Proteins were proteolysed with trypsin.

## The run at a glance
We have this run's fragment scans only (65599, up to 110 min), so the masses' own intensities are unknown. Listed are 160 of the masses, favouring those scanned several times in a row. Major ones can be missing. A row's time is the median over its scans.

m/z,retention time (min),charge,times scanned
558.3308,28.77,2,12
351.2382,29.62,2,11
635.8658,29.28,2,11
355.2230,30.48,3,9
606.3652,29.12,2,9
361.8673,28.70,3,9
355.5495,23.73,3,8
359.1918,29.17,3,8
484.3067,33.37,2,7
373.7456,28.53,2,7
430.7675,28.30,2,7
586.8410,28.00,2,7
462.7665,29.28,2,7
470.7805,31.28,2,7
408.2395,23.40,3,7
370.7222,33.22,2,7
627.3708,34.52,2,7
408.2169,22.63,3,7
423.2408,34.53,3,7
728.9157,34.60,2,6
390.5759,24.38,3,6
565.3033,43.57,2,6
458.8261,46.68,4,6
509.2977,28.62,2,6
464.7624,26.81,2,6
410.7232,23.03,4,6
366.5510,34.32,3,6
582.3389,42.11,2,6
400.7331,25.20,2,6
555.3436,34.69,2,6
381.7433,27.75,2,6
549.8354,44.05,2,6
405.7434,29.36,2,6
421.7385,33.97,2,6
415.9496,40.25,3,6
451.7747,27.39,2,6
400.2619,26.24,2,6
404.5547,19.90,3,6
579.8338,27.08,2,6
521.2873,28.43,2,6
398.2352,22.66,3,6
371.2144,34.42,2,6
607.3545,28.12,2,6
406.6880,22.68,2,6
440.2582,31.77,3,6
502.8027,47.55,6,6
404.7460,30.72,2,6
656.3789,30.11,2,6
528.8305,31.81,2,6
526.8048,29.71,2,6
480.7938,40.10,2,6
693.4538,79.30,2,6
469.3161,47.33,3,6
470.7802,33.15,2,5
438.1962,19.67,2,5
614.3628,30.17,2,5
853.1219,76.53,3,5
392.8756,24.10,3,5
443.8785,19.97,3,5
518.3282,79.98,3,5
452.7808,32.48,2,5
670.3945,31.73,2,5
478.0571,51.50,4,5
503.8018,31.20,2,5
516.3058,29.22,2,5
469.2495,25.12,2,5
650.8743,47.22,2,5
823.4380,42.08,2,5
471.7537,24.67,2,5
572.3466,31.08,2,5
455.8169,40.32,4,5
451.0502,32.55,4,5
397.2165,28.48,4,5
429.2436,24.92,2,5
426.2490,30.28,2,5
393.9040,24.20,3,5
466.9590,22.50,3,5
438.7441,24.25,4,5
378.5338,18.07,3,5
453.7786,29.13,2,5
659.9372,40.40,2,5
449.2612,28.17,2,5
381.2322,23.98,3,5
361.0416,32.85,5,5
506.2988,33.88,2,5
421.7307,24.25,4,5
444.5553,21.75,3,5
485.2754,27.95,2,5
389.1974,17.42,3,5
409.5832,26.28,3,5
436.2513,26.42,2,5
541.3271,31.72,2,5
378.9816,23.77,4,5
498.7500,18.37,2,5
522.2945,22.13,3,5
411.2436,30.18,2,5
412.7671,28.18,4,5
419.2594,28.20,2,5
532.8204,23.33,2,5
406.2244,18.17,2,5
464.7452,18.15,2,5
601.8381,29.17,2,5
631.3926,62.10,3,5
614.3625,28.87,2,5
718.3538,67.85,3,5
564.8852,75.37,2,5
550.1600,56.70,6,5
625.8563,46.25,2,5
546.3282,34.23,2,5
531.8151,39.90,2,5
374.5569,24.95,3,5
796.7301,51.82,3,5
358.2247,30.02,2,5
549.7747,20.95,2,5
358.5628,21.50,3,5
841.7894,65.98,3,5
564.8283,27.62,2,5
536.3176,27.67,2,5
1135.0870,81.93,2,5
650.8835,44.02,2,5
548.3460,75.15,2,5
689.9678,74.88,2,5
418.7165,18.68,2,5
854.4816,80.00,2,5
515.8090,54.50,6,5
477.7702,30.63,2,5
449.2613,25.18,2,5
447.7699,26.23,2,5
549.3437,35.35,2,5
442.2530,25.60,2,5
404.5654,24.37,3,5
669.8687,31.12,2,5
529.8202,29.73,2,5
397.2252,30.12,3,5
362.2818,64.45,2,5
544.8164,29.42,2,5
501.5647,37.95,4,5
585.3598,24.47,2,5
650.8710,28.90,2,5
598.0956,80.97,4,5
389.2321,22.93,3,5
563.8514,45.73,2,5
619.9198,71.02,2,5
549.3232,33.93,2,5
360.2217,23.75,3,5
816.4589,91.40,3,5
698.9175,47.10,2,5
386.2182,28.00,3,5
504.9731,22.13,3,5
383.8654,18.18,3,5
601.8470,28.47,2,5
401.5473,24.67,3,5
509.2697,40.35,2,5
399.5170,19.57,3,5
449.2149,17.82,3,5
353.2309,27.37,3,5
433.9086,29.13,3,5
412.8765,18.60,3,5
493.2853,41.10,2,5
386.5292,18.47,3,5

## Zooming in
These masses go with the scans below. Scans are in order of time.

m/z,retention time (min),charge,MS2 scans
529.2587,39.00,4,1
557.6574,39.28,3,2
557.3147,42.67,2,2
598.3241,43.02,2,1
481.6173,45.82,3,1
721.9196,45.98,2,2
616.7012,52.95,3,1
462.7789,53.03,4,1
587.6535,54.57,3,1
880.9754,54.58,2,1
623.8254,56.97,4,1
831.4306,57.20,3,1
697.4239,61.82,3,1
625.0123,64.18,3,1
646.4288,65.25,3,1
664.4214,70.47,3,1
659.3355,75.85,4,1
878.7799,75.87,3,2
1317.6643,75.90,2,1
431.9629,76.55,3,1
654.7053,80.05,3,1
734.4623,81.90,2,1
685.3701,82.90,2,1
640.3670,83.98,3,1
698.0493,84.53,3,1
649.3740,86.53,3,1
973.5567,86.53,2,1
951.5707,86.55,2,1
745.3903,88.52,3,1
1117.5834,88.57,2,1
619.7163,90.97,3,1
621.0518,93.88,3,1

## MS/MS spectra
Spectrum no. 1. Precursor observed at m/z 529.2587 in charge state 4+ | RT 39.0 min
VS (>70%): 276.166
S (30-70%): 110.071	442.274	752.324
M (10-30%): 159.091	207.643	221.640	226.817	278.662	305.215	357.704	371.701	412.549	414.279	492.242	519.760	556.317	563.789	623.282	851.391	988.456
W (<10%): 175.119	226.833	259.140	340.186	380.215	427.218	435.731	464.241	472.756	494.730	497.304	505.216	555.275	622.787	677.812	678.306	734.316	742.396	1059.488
ID: [TMTpro]-HNWQGQAHVEMTDTR (prob. 0.99)
Matched peaks: 175.12 is y_1, 276.17 is y_2, 492.24 is y_4, 623.28 is y_5, 752.32 is y_6, 851.39 is y_7, 988.46 is y_8, 494.73 is y_8++, 1059.49 is y_9, 622.79 is y_11++, 442.27 is b_1, 221.64 is b_1++, 556.32 is b_2, 278.66 is b_2++, 742.40 is b_3, 371.70 is b_3++, 435.73 is b_4++, 464.24 is b_5++, 563.79 is b_7++, 259.14 is y_2-NH3, 734.32 is y_6-H2O, 677.81 is y_12-H2O++, 678.31 is y_12-NH3++, 427.22 is b_4-NH3++, 519.76 is b_6-NH3++, 555.28 is b_7-NH3++, 414.28 is a_1, 110.07 is immonium H, 159.09 is immonium W, 305.22 is whole tag

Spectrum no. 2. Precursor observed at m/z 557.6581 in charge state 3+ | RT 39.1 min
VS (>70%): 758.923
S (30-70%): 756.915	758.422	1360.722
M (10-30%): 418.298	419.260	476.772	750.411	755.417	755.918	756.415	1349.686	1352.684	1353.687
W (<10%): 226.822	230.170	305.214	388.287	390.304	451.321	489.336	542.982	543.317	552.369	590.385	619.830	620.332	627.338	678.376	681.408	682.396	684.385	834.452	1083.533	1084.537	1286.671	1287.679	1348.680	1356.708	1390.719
ID: [TMTpro]-IATEDRETK[TMTpro] (prob. 0.99)
Matched peaks: 451.32 is y_1, 552.37 is y_2, 681.41 is y_3, 419.26 is y_4++, 476.77 is y_5++, 627.34 is y_8++, 418.30 is b_1, 489.34 is b_2, 590.39 is b_3, 834.45 is b_5, 390.30 is a_1, 305.21 is whole tag

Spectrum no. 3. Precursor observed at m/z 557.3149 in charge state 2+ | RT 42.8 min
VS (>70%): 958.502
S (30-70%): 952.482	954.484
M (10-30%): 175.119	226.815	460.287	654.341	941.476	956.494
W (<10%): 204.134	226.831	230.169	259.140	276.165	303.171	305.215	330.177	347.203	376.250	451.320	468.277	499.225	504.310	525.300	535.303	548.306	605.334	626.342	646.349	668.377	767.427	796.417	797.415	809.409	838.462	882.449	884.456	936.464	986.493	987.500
ID: [TMTpro]-YGEIATR (prob. 0.99)
Matched peaks: 175.12 is y_1, 276.17 is y_2, 347.20 is y_3, 460.29 is y_4, 646.35 is y_6, 468.28 is b_1, 525.30 is b_2, 654.34 is b_3, 767.43 is b_4, 838.46 is b_5, 259.14 is y_2-NH3, 330.18 is y_3-NH3, 626.34 is a_3, 548.31 is parent-H2O++, 305.22 is whole tag

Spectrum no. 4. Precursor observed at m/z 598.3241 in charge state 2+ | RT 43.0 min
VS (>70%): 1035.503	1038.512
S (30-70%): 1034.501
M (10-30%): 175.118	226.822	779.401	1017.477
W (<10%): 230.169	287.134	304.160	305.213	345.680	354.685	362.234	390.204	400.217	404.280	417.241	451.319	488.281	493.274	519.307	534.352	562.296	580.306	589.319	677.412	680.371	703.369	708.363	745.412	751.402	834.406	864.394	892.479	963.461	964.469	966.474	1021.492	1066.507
ID: [TMTpro]-GMSQALER (prob. 0.99)
Matched peaks: 175.12 is y_1, 304.16 is y_2, 417.24 is y_3, 488.28 is y_4, 703.37 is y_6, 834.41 is y_7, 362.23 is b_1, 493.27 is b_2, 580.31 is b_3, 708.36 is b_4, 779.40 is b_5, 892.48 is b_6, 287.13 is y_2-NH3, 400.22 is y_3-NH3, 562.30 is b_3-H2O, 680.37 is a_4, 751.40 is a_5, 589.32 is parent-H2O++, 305.21 is whole tag

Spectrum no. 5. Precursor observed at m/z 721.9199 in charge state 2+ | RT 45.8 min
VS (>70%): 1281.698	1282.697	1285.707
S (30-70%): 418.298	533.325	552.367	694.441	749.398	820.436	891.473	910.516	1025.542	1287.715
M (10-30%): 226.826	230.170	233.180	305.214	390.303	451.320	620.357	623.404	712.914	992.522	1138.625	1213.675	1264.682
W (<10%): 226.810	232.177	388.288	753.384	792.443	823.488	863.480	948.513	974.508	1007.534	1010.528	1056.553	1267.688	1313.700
ID: [TMTpro]-IDSEAATK[TMTpro] (prob. 0.99)
Matched peaks: 451.32 is y_1, 552.37 is y_2, 623.40 is y_3, 694.44 is y_4, 823.49 is y_5, 910.52 is y_6, 1025.54 is y_7, 418.30 is b_1, 533.33 is b_2, 620.36 is b_3, 749.40 is b_4, 820.44 is b_5, 891.47 is b_6, 992.52 is b_7, 1007.53 is y_7-H2O, 974.51 is b_7-H2O, 390.30 is a_1, 792.44 is a_5, 863.48 is a_6, 712.91 is parent-H2O++, 305.21 is whole tag

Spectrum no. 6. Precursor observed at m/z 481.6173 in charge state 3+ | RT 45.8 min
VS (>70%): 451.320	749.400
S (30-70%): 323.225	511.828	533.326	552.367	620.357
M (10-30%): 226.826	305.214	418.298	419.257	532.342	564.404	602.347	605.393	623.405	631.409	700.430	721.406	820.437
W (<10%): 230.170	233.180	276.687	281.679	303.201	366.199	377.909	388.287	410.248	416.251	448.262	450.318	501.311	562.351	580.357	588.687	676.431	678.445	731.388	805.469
Same neutral mass as scan 5, in a different charge state and at about the same time. Shared peaks include that scan's b_1, b_2, b_3, b_4, b_5, y_1, y_2 and y_3.
ID: [TMTpro]-IDSEAATK[TMTpro] (prob. 0.99)
Matched peaks: 451.32 is y_1, 552.37 is y_2, 276.69 is y_2++, 623.41 is y_3, 418.30 is b_1, 533.33 is b_2, 620.36 is b_3, 749.40 is b_4, 820.44 is b_5, 605.39 is y_3-H2O, 303.20 is y_3-H2O++, 676.43 is y_4-H2O, 805.47 is y_5-H2O, 602.35 is b_3-H2O, 731.39 is b_4-H2O, 721.41 is a_4, 305.21 is whole tag

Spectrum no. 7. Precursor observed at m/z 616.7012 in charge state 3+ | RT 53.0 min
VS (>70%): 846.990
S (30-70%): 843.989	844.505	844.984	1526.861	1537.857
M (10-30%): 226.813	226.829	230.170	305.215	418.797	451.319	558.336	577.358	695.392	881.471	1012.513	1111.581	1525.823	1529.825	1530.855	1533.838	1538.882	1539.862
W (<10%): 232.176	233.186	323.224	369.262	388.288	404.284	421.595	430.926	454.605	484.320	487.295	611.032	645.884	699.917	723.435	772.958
ID: [TMTpro]-K[TMTpro]VMWHAAQIR (prob. 0.99)
Matched peaks: 487.30 is y_4, 558.34 is y_5, 695.39 is y_6, 881.47 is y_7, 1012.51 is y_8, 1111.58 is y_9, 369.26 is b_1++, 418.80 is b_2++, 484.32 is b_3++, 577.36 is b_4++, 645.88 is b_5++, 611.03 is parent-NH3+++, 305.22 is whole tag

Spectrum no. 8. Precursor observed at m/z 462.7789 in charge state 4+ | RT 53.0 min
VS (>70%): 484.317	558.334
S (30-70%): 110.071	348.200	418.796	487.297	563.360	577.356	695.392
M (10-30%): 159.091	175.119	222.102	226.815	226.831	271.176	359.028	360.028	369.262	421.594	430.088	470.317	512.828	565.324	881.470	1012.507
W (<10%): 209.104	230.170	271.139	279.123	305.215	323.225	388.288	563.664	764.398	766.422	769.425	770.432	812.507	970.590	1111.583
Same neutral mass as scan 7, in a different charge state and at about the same time. Recurring here: scan 7's b_3++, b_4++, y_4, y_5, y_6, y_7, y_8 and y_9.
ID: [TMTpro]-K[TMTpro]VMWHAAQIR (prob. 0.99)
Matched peaks: 175.12 is y_1, 487.30 is y_4, 558.33 is y_5, 695.39 is y_6, 348.20 is y_6++, 881.47 is y_7, 1012.51 is y_8, 1111.58 is y_9, 369.26 is b_1++, 418.80 is b_2++, 484.32 is b_3++, 577.36 is b_4++, 271.18 is y_2-NH3, 209.10 is int HA, 271.14 is int AAQ, 110.07 is immonium H, 159.09 is immonium W, 305.22 is whole tag

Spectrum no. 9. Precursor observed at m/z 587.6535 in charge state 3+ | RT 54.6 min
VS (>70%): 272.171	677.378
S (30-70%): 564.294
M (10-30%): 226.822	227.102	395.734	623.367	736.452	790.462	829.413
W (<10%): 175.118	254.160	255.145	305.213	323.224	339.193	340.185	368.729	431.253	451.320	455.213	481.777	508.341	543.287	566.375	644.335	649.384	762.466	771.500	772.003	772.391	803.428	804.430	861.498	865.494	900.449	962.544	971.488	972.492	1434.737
ID: [TMTpro]-SGDIIAAGGATGVDPR (prob. 0.99)
Matched peaks: 175.12 is y_1, 272.17 is y_2, 543.29 is y_5, 644.34 is y_6, 772.39 is y_8, 829.41 is y_9, 900.45 is y_10, 971.49 is y_11, 564.29 is b_3, 677.38 is b_4, 790.46 is b_5, 861.50 is b_6, 254.16 is y_2-H2O, 255.15 is y_2-NH3, 431.25 is b_2-H2O, 649.38 is a_4, 762.47 is a_5, 305.21 is whole tag, 972.49 is y_11 isotope

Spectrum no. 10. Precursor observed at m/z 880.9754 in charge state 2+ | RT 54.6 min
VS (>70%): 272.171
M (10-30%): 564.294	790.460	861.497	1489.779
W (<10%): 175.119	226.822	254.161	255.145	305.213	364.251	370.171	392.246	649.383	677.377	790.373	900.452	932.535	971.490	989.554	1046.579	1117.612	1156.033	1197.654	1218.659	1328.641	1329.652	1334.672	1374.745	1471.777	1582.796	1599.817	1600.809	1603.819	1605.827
The same neutral mass as scan 9, in a different charge state and at about the same time. Recurring here: scan 9's b_3, b_4, b_5, b_6, y_1, y_2, y_10 and y_11.
ID: [TMTpro]-SGDIIAAGGATGVDPR (prob. 0.99)
Matched peaks: 175.12 is y_1, 272.17 is y_2, 900.45 is y_10, 971.49 is y_11, 1197.65 is y_13, 392.25 is b_1, 564.29 is b_3, 677.38 is b_4, 790.46 is b_5, 861.50 is b_6, 932.54 is b_7, 989.55 is b_8, 1046.58 is b_9, 1117.61 is b_10, 1218.66 is b_11, 1374.75 is b_13, 1489.78 is b_14, 254.16 is y_2-H2O, 255.15 is y_2-NH3, 370.17 is y_3-NH3, 1471.78 is b_14-H2O, 364.25 is a_1, 649.38 is a_4, 305.21 is whole tag

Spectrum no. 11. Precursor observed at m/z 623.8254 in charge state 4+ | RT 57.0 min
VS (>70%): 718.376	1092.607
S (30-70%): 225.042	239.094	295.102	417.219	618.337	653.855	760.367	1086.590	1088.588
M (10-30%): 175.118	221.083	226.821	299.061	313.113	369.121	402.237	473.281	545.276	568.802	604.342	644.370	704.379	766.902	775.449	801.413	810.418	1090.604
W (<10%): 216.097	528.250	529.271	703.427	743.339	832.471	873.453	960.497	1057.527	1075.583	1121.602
ID: [TMTpro]-NRIDEFGVAEPSISQQGANR (prob. 0.99)
Matched peaks: 175.12 is y_1, 417.22 is y_4, 545.28 is y_5, 760.37 is y_7, 873.45 is y_8, 1057.53 is y_10, 529.27 is y_10++, 402.24 is b_4++, 568.80 is b_7++, 618.34 is b_8++, 653.86 is b_9++, 718.38 is b_10++, 766.90 is b_11++, 810.42 is b_12++, 528.25 is y_5-NH3, 743.34 is y_7-NH3, 801.41 is b_12-H2O++, 216.10 is int SQ

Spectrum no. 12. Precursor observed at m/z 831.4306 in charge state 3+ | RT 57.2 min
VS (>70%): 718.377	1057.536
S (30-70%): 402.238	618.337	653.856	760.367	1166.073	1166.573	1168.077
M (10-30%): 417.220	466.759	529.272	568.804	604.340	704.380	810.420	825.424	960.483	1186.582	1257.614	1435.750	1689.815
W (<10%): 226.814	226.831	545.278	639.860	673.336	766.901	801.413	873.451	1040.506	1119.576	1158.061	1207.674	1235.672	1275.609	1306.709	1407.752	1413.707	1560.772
The same neutral mass as scan 11, at another charge and at about the same time. The peaks in common include scan 11's b_11++, b_12++, y_4, y_5, y_7, y_8, y_10 and y_10++.
ID: [TMTpro]-NRIDEFGVAEPSISQQGANR (prob. 0.99)
Matched peaks: 417.22 is y_4, 545.28 is y_5, 673.34 is y_6, 760.37 is y_7, 873.45 is y_8, 960.48 is y_9, 1057.54 is y_10, 529.27 is y_10++, 1186.58 is y_11, 1257.61 is y_12, 1413.71 is y_14, 1560.77 is y_15, 1689.82 is y_16, 402.24 is b_4++, 466.76 is b_5++, 568.80 is b_7++, 1235.67 is b_8, 618.34 is b_8++, 1306.71 is b_9, 653.86 is b_9++, 1435.75 is b_10, 718.38 is b_10++, 766.90 is b_11++, 810.42 is b_12++, 1040.51 is y_10-NH3, 1119.58 is b_7-NH3, 801.41 is b_12-H2O++, 1207.67 is a_8, 1407.75 is a_10, 825.42 is parent-H2O+++

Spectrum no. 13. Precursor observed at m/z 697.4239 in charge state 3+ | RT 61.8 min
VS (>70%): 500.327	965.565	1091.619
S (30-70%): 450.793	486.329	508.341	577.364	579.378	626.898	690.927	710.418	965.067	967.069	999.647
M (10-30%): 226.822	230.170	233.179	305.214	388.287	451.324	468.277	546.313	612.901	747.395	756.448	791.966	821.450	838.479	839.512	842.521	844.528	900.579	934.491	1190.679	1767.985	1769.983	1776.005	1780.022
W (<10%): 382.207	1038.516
ID: [TMTpro]-YK[TMTpro]VPGVQMAGK[TMTpro] (prob. 0.99)
Matched peaks: 451.32 is y_1, 508.34 is y_2, 579.38 is y_3, 710.42 is y_4, 838.48 is y_5, 1091.62 is y_8, 546.31 is y_8++, 1190.68 is y_9, 468.28 is b_1, 900.58 is b_2, 450.79 is b_2++, 999.65 is b_3, 500.33 is b_3++, 577.36 is b_5++, 626.90 is b_6++, 690.93 is b_7++, 756.45 is b_8++, 791.97 is b_9++, 821.45 is y_5-NH3, 382.21 is int PGVQ, 305.21 is whole tag

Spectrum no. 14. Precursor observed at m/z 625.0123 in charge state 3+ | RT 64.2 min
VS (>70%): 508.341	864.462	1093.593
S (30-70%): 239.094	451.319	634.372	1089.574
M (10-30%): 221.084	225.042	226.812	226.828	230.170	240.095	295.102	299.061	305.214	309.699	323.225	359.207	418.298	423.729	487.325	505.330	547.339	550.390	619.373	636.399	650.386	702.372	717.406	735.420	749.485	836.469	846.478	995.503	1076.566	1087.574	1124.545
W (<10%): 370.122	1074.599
ID: [TMTpro]-SIETEMELQGK[TMTpro] (prob. 0.99)
Matched peaks: 451.32 is y_1, 508.34 is y_2, 636.40 is y_3, 749.49 is y_4, 505.33 is b_2, 634.37 is b_3, 735.42 is b_4, 864.46 is b_5, 995.50 is b_6, 1124.55 is b_7, 619.37 is y_3-NH3, 717.41 is b_4-H2O, 836.47 is a_5, 305.21 is whole tag

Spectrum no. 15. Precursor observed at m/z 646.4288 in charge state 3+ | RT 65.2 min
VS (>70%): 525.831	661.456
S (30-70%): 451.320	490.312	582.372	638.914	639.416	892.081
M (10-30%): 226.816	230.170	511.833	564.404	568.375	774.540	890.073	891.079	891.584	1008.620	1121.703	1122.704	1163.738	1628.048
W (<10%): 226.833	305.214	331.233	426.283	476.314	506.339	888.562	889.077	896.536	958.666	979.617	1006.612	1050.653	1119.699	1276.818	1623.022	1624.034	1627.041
ID: [TMTpro]-K[TMTpro]NQAILPLK[TMTpro] (prob. 0.99)
Matched peaks: 451.32 is y_1, 564.40 is y_2, 661.46 is y_3, 331.23 is y_3++, 774.54 is y_4, 958.67 is y_6, 426.28 is b_2++, 979.62 is b_3, 490.31 is b_3++, 1050.65 is b_4, 525.83 is b_4++, 1163.74 is b_5, 582.37 is b_5++, 1276.82 is b_6, 638.91 is b_6++, 305.21 is whole tag, 639.42 is b_6++ isotope

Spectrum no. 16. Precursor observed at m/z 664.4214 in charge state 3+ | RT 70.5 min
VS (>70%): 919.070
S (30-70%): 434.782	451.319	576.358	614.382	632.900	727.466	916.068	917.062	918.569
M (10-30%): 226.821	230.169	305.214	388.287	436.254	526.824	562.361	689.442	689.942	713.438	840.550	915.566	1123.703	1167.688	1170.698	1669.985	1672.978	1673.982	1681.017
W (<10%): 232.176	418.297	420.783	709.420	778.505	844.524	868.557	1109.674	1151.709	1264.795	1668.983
ID: [TMTpro]-MK[TMTpro]PSVILYK[TMTpro] (prob. 0.99)
Matched peaks: 451.32 is y_1, 614.38 is y_2, 727.47 is y_3, 840.55 is y_4, 420.78 is y_4++, 1123.70 is y_7, 562.36 is y_7++, 778.51 is y_8++, 436.25 is b_1, 868.56 is b_2, 434.78 is b_2++, 526.82 is b_4++, 1151.71 is b_5, 576.36 is b_5++, 1264.80 is b_6, 632.90 is b_6++, 689.44 is b_7++, 305.21 is whole tag, 689.94 is b_7++ isotope

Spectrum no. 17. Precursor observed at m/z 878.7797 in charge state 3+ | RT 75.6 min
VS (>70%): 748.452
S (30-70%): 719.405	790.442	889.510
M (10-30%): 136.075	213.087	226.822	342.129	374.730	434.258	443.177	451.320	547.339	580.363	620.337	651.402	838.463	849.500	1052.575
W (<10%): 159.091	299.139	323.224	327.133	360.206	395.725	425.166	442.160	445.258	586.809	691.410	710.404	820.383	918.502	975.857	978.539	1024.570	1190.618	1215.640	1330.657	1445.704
ID: [TMTpro]-EWVAVYYDNPDETPAEK[TMTpro] (prob. 0.99)
Matched peaks: 451.32 is y_1, 580.36 is y_2, 651.40 is y_3, 748.45 is y_4, 374.73 is y_4++, 849.50 is y_5, 978.54 is y_6, 1190.62 is y_8, 434.26 is b_1, 620.34 is b_2, 719.41 is b_3, 790.44 is b_4, 889.51 is b_5, 1052.58 is b_6, 1215.64 is b_7, 1330.66 is b_8, 586.81 is y_8-H2O++, 691.41 is a_3, 213.09 is int PD, 299.14 is int YY-CO, 327.13 is int YY, 342.13 is int PDE, 442.16 is int YYD, 443.18 is int PDET, 136.08 is immonium Y, 159.09 is immonium W

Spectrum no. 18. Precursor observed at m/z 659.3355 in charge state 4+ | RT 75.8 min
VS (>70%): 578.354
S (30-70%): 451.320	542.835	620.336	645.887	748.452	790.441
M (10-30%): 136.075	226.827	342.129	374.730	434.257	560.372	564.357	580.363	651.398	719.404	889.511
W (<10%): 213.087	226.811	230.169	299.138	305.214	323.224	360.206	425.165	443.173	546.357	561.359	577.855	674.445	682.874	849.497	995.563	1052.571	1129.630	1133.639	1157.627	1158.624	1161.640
Same neutral mass as scan 17, in a different charge state and at about the same time. Recurring here: scan 17's b_5, b_6, y_1, y_2, y_3, y_4, y_4++ and y_5.
ID: [TMTpro]-EWVAVYYDNPDETPAEK[TMTpro] (prob. 0.99)
Matched peaks: 451.32 is y_1, 580.36 is y_2, 651.40 is y_3, 748.45 is y_4, 374.73 is y_4++, 849.50 is y_5, 434.26 is b_1, 620.34 is b_2, 719.40 is b_3, 790.44 is b_4, 889.51 is b_5, 1052.57 is b_6, 213.09 is int PD, 342.13 is int PDE, 136.08 is immonium Y, 305.21 is whole tag

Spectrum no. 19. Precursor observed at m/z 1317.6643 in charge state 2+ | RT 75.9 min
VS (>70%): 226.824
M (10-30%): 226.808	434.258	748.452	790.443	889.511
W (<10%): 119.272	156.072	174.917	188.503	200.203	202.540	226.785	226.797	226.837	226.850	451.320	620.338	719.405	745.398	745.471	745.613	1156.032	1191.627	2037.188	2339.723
Same neutral mass as scan 18, at another charge and at about the same time. The peaks in common include that scan's b_1, b_2, b_3, b_4, b_5, y_1 and y_4.
ID: [TMTpro]-EWVAVYYDNPDETPAEK[TMTpro] (prob. 0.90)
Matched peaks: 451.32 is y_1, 748.45 is y_4, 434.26 is b_1, 620.34 is b_2, 719.41 is b_3, 790.44 is b_4, 889.51 is b_5

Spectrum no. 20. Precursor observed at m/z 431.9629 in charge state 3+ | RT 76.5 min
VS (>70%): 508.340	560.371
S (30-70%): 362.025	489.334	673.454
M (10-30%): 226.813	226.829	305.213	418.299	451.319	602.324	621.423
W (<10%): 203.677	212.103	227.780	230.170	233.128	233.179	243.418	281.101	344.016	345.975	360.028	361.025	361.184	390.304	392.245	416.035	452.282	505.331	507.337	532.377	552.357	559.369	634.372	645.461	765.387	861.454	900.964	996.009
ID: [TMTpro]-LAALIGK[TMTpro] (prob. 0.60) / [TMTpro]-IAAIIGK[TMTpro] (prob. 0.35)
I/L variants: identical fragment masses.
Matched peaks for the first candidate: 451.32 is y_1, 508.34 is y_2, 621.42 is y_3, 418.30 is b_1, 489.33 is b_2, 560.37 is b_3, 673.45 is b_4, 390.30 is a_1, 532.38 is a_3, 645.46 is a_4, 305.21 is whole tag

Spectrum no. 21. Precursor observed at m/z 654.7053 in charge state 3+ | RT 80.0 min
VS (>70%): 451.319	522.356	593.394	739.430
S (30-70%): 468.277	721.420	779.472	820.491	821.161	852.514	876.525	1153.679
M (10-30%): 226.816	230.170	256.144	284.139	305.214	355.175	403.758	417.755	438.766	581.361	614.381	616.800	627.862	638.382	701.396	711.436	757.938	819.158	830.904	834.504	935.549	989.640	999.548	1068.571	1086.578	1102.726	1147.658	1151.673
ID: [TMTpro]-YLGTIM[Oxidation]SPWAAK[TMTpro] (prob. 0.99)
Matched peaks: 451.32 is y_1, 522.36 is y_2, 593.39 is y_3, 779.47 is y_4, 876.53 is y_5, 438.77 is y_5++, 468.28 is b_1, 581.36 is b_2, 638.38 is b_3, 739.43 is b_4, 852.51 is b_5, 999.55 is b_6, 1086.58 is b_7, 721.42 is b_4-H2O, 834.50 is b_5-H2O, 935.55 is b_6-CH4SO, 1068.57 is b_7-H2O, 711.44 is a_4, 256.14 is int PW-CO, 284.14 is int PW, 355.18 is int PWA, 305.21 is whole tag

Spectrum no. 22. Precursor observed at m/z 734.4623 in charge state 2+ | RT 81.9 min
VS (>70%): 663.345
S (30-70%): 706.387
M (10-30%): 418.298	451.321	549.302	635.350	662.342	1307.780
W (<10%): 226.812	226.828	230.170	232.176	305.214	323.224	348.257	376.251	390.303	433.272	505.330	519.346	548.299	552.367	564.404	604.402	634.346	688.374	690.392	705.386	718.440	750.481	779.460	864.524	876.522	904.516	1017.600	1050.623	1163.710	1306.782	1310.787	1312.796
ID: [TMTpro]-ISVNWLK[TMTpro] (prob. 0.99)
Matched peaks: 451.32 is y_1, 564.40 is y_2, 750.48 is y_3, 864.52 is y_4, 1050.62 is y_6, 418.30 is b_1, 505.33 is b_2, 604.40 is b_3, 718.44 is b_4, 904.52 is b_5, 1017.60 is b_6, 390.30 is a_1, 876.52 is a_5, 305.21 is whole tag

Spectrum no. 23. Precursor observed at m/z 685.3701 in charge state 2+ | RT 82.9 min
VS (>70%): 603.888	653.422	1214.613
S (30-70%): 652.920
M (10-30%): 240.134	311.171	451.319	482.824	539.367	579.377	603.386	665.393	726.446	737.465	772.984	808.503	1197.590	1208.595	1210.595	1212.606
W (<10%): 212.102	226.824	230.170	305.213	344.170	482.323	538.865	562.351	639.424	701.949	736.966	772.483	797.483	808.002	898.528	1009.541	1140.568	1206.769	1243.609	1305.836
ID: [TMTpro]-GFGVWSAWR (prob. 0.90)
Matched peaks: 665.39 is b_4, 1009.54 is b_7, 344.17 is y_2-NH3, 305.21 is whole tag
Probable co-eluting peptide: [TMTpro]-K[TMTpro]LNIEVPAAAVQTAFQK[TMTpro], charge 4, m/z 685.92; its peaks: 451.32 is y_1, 579.38 is y_2, 726.45 is y_3, 797.48 is y_4, 898.53 is y_5, 1206.77 is b_5, 1305.84 is b_6

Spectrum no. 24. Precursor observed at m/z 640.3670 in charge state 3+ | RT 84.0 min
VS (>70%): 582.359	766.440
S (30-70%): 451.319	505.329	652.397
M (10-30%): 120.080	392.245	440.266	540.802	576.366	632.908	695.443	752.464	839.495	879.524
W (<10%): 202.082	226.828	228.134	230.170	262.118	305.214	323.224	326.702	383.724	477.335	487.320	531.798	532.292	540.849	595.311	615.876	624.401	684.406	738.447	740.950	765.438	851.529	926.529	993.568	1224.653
ID: [TMTpro]-SLFNLNSSGLMK[TMTpro] (prob. 0.99)
Matched peaks: 451.32 is y_1, 582.36 is y_2, 695.44 is y_3, 752.46 is y_4, 839.50 is y_5, 926.53 is y_6, 392.25 is b_1, 505.33 is b_2, 652.40 is b_3, 766.44 is b_4, 879.52 is b_5, 993.57 is b_6, 1224.65 is b_9, 487.32 is b_2-H2O, 477.34 is a_2, 624.40 is a_3, 738.45 is a_4, 851.53 is a_5, 202.08 is int NS, 228.13 is int NL, 262.12 is int FN, 120.08 is immonium F, 305.21 is whole tag

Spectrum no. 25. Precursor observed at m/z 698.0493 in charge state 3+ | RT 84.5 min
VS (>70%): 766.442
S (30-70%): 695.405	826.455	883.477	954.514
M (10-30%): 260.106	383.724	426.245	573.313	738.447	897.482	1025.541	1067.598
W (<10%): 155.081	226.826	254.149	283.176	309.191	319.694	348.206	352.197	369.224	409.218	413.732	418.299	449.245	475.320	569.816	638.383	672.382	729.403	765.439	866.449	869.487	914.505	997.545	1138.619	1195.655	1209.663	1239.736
ID: [TMTpro]-LGYGAMQLAGPGVFGPPR (prob. 0.99)
Matched peaks: 369.22 is y_3, 426.25 is y_4, 573.31 is y_5, 672.38 is y_6, 729.40 is y_7, 826.46 is y_8, 413.73 is y_8++, 883.48 is y_9, 954.51 is y_10, 1067.60 is y_11, 1195.66 is y_12, 418.30 is b_1, 475.32 is b_2, 638.38 is b_3, 695.41 is b_4, 766.44 is b_5, 897.48 is b_6, 1025.54 is b_7, 1138.62 is b_8, 1209.66 is b_9, 352.20 is y_3-NH3, 409.22 is y_4-NH3, 866.45 is y_9-NH3, 738.45 is a_5, 869.49 is a_6, 997.55 is a_7, 155.08 is int GP, 254.15 is int PGV, 260.11 is int MQ

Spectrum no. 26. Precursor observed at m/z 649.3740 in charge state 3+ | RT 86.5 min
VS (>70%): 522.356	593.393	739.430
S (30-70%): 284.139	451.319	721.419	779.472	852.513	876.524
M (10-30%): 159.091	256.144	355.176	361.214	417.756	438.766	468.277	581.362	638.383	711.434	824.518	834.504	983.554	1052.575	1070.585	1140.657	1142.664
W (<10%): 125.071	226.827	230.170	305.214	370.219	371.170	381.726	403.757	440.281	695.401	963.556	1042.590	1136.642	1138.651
Compared with scan 21, this peptide measures about 15.99 Da lighter. Shared peaks include that scan's b_4, b_5, y_1, y_2, y_3, y_4, y_5 and y_5++. Moved by the same mass: scan 21's b_6 to 983.55, b_7 to 1070.59.
ID: [TMTpro]-YLGTIMSPWAAK[TMTpro] (prob. 0.99)
Matched peaks: 451.32 is y_1, 522.36 is y_2, 593.39 is y_3, 779.47 is y_4, 876.52 is y_5, 438.77 is y_5++, 963.56 is y_6, 468.28 is b_1, 581.36 is b_2, 638.38 is b_3, 739.43 is b_4, 852.51 is b_5, 983.55 is b_6, 1070.59 is b_7, 381.73 is y_4-NH3++, 721.42 is b_4-H2O, 834.50 is b_5-H2O, 1052.58 is b_7-H2O, 440.28 is a_1, 711.43 is a_4, 824.52 is a_5, 1042.59 is a_7, 256.14 is int PW-CO, 284.14 is int PW, 355.18 is int PWA, 371.17 is int SPW, 159.09 is immonium W, 305.21 is whole tag

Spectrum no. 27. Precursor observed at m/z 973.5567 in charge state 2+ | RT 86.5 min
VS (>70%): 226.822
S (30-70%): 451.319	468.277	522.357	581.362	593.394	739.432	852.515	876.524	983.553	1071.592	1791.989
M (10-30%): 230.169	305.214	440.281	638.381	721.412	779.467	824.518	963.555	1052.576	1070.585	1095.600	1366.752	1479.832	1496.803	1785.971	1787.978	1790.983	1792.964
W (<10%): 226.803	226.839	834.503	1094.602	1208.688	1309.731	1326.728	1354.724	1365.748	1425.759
The same neutral mass as scan 26, in a different charge state and at about the same time. Shared peaks include scan 26's b_6, b_7, y_1, y_2, y_3, y_4, y_5 and y_6.
ID: [TMTpro]-YLGTIMSPWAAK[TMTpro] (prob. 0.99)
Matched peaks: 451.32 is y_1, 522.36 is y_2, 593.39 is y_3, 779.47 is y_4, 876.52 is y_5, 963.56 is y_6, 1094.60 is y_7, 1365.75 is y_10, 468.28 is b_1, 581.36 is b_2, 638.38 is b_3, 739.43 is b_4, 852.52 is b_5, 983.55 is b_6, 1070.59 is b_7, 721.41 is b_4-H2O, 834.50 is b_5-H2O, 1052.58 is b_7-H2O, 440.28 is a_1, 824.52 is a_5, 305.21 is whole tag, 1366.75 is y_10 isotope

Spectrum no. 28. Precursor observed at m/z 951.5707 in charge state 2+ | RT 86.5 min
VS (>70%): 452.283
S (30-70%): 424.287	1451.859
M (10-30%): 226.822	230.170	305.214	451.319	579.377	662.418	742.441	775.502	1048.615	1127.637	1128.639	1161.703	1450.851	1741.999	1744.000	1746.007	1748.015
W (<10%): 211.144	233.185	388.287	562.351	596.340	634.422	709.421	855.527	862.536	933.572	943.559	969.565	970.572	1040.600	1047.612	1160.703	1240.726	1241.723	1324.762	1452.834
ID: [TMTpro]-FPLLSANIYQK[TMTpro] (prob. 0.99)
Matched peaks: 451.32 is y_1, 579.38 is y_2, 742.44 is y_3, 855.53 is y_4, 969.57 is y_5, 1040.60 is y_6, 1127.64 is y_7, 1240.73 is y_8, 1450.85 is y_10, 452.28 is b_1, 662.42 is b_3, 775.50 is b_4, 862.54 is b_5, 933.57 is b_6, 1047.61 is b_7, 1160.70 is b_8, 562.35 is y_2-NH3, 424.29 is a_1, 634.42 is a_3, 211.14 is int PL, 596.34 is int PLLSAN, 305.21 is whole tag, 1048.62 is b_7 isotope, 1128.64 is y_7 isotope, 1241.72 is y_8 isotope

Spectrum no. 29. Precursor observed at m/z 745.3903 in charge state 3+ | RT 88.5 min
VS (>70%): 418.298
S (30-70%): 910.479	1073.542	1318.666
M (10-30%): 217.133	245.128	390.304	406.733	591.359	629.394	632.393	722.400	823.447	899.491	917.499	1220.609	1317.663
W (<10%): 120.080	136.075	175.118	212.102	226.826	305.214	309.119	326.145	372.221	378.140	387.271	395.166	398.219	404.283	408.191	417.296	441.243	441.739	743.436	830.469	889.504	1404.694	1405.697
ID: [TMTpro]-LPNNSSPFYSTMGFLVR (prob. 0.99)
Matched peaks: 175.12 is y_1, 387.27 is y_3, 591.36 is y_5, 722.40 is y_6, 823.45 is y_7, 910.48 is y_8, 1073.54 is y_9, 1220.61 is y_10, 1317.66 is y_11, 1404.69 is y_12, 418.30 is b_1, 629.39 is b_3, 743.44 is b_4, 830.47 is b_5, 917.50 is b_6, 899.49 is b_6-H2O, 390.30 is a_1, 889.50 is a_6, 212.10 is int PN, 217.13 is int PF-CO, 245.13 is int PF, 326.15 is int PNN, 408.19 is int PFY, 120.08 is immonium F, 136.08 is immonium Y, 305.21 is whole tag, 1318.67 is y_11 isotope, 1405.70 is y_12 isotope

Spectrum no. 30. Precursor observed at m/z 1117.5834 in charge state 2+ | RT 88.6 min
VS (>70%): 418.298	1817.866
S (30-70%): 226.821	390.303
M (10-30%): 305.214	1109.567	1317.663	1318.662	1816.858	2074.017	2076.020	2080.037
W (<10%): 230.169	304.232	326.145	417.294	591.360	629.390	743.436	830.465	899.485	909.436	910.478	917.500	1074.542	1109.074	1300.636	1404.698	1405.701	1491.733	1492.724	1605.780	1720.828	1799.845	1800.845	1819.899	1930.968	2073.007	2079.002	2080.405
Same neutral mass as scan 29, in a different charge state and at about the same time. Shared peaks include that scan's b_3, b_4, b_5, b_6, y_5, y_8, y_11 and y_12.
ID: [TMTpro]-LPNNSSPFYSTMGFLVR (prob. 0.90)
Matched peaks: 591.36 is y_5, 910.48 is y_8, 1317.66 is y_11, 1404.70 is y_12, 1491.73 is y_13, 1605.78 is y_14, 1816.86 is y_16, 418.30 is b_1, 629.39 is b_3, 743.44 is b_4, 830.47 is b_5, 917.50 is b_6, 1300.64 is y_11-NH3, 1799.85 is y_16-NH3, 899.49 is b_6-H2O, 390.30 is a_1, 1109.07 is parent-NH3++, 326.15 is int PNN, 305.21 is whole tag, 1109.57 is parent-NH3++ isotope, 1318.66 is y_11 isotope, 1405.70 is y_12 isotope, 1492.72 is y_13 isotope, 1800.85 is y_16-NH3 isotope

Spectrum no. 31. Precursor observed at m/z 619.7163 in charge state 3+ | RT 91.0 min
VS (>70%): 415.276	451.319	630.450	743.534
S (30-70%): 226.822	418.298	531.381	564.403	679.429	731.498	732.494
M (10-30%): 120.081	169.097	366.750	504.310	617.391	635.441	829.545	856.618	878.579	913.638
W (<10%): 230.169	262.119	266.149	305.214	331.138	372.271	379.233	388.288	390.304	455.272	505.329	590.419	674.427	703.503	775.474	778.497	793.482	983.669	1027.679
ID: [TMTpro]-LSLIFNSVDIK[TMTpro] (prob. 0.99)
Matched peaks: 451.32 is y_1, 564.40 is y_2, 679.43 is y_3, 778.50 is y_4, 418.30 is b_1, 505.33 is b_2, 731.50 is b_4, 390.30 is a_1, 590.42 is a_3, 703.50 is a_4, 120.08 is immonium F, 305.21 is whole tag

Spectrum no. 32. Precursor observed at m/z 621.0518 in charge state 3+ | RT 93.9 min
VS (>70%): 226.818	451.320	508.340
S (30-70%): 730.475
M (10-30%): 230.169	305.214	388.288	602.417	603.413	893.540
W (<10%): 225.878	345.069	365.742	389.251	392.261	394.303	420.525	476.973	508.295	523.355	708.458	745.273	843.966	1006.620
ID: [TMTpro]-LLAQYLFSLGK[TMTpro] (prob. 0.95)
Matched peaks: 451.32 is y_1, 508.34 is y_2, 708.46 is y_4, 602.42 is b_3, 730.48 is b_4, 893.54 is b_5, 1006.62 is b_6, 603.41 is y_3-H2O, 305.21 is whole tag

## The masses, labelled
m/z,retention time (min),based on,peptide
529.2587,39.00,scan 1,[TMTpro]-HNWQGQAHVEMTDTR
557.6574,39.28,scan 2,[TMTpro]-IATEDRETK[TMTpro]
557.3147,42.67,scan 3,[TMTpro]-YGEIATR
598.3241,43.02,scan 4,[TMTpro]-GMSQALER
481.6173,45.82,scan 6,[TMTpro]-IDSEAATK[TMTpro]
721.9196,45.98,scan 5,[TMTpro]-IDSEAATK[TMTpro]
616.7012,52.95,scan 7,[TMTpro]-K[TMTpro]VMWHAAQIR
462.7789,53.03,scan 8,[TMTpro]-K[TMTpro]VMWHAAQIR
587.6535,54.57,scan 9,[TMTpro]-SGDIIAAGGATGVDPR
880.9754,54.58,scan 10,[TMTpro]-SGDIIAAGGATGVDPR
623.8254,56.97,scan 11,[TMTpro]-NRIDEFGVAEPSISQQGANR
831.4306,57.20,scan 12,[TMTpro]-NRIDEFGVAEPSISQQGANR
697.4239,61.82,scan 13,[TMTpro]-YK[TMTpro]VPGVQMAGK[TMTpro]
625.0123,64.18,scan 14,[TMTpro]-SIETEMELQGK[TMTpro]
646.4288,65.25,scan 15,[TMTpro]-K[TMTpro]NQAILPLK[TMTpro]
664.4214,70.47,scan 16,[TMTpro]-MK[TMTpro]PSVILYK[TMTpro]
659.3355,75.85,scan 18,[TMTpro]-EWVAVYYDNPDETPAEK[TMTpro]
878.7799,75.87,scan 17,[TMTpro]-EWVAVYYDNPDETPAEK[TMTpro]
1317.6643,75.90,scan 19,[TMTpro]-EWVAVYYDNPDETPAEK[TMTpro]
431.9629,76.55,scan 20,[TMTpro]-LAALIGK[TMTpro] (I or L uncertain)
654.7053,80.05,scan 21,[TMTpro]-YLGTIM[Oxidation]SPWAAK[TMTpro]
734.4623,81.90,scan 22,[TMTpro]-ISVNWLK[TMTpro]
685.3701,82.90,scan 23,[TMTpro]-GFGVWSAWR
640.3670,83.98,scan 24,[TMTpro]-SLFNLNSSGLMK[TMTpro]
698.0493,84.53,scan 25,[TMTpro]-LGYGAMQLAGPGVFGPPR
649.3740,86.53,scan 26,[TMTpro]-YLGTIMSPWAAK[TMTpro]
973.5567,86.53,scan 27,[TMTpro]-YLGTIMSPWAAK[TMTpro]
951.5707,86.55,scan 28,[TMTpro]-FPLLSANIYQK[TMTpro]
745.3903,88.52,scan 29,[TMTpro]-LPNNSSPFYSTMGFLVR
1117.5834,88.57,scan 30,[TMTpro]-LPNNSSPFYSTMGFLVR
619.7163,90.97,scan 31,[TMTpro]-LSLIFNSVDIK[TMTpro]
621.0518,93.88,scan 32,[TMTpro]-LLAQYLFSLGK[TMTpro]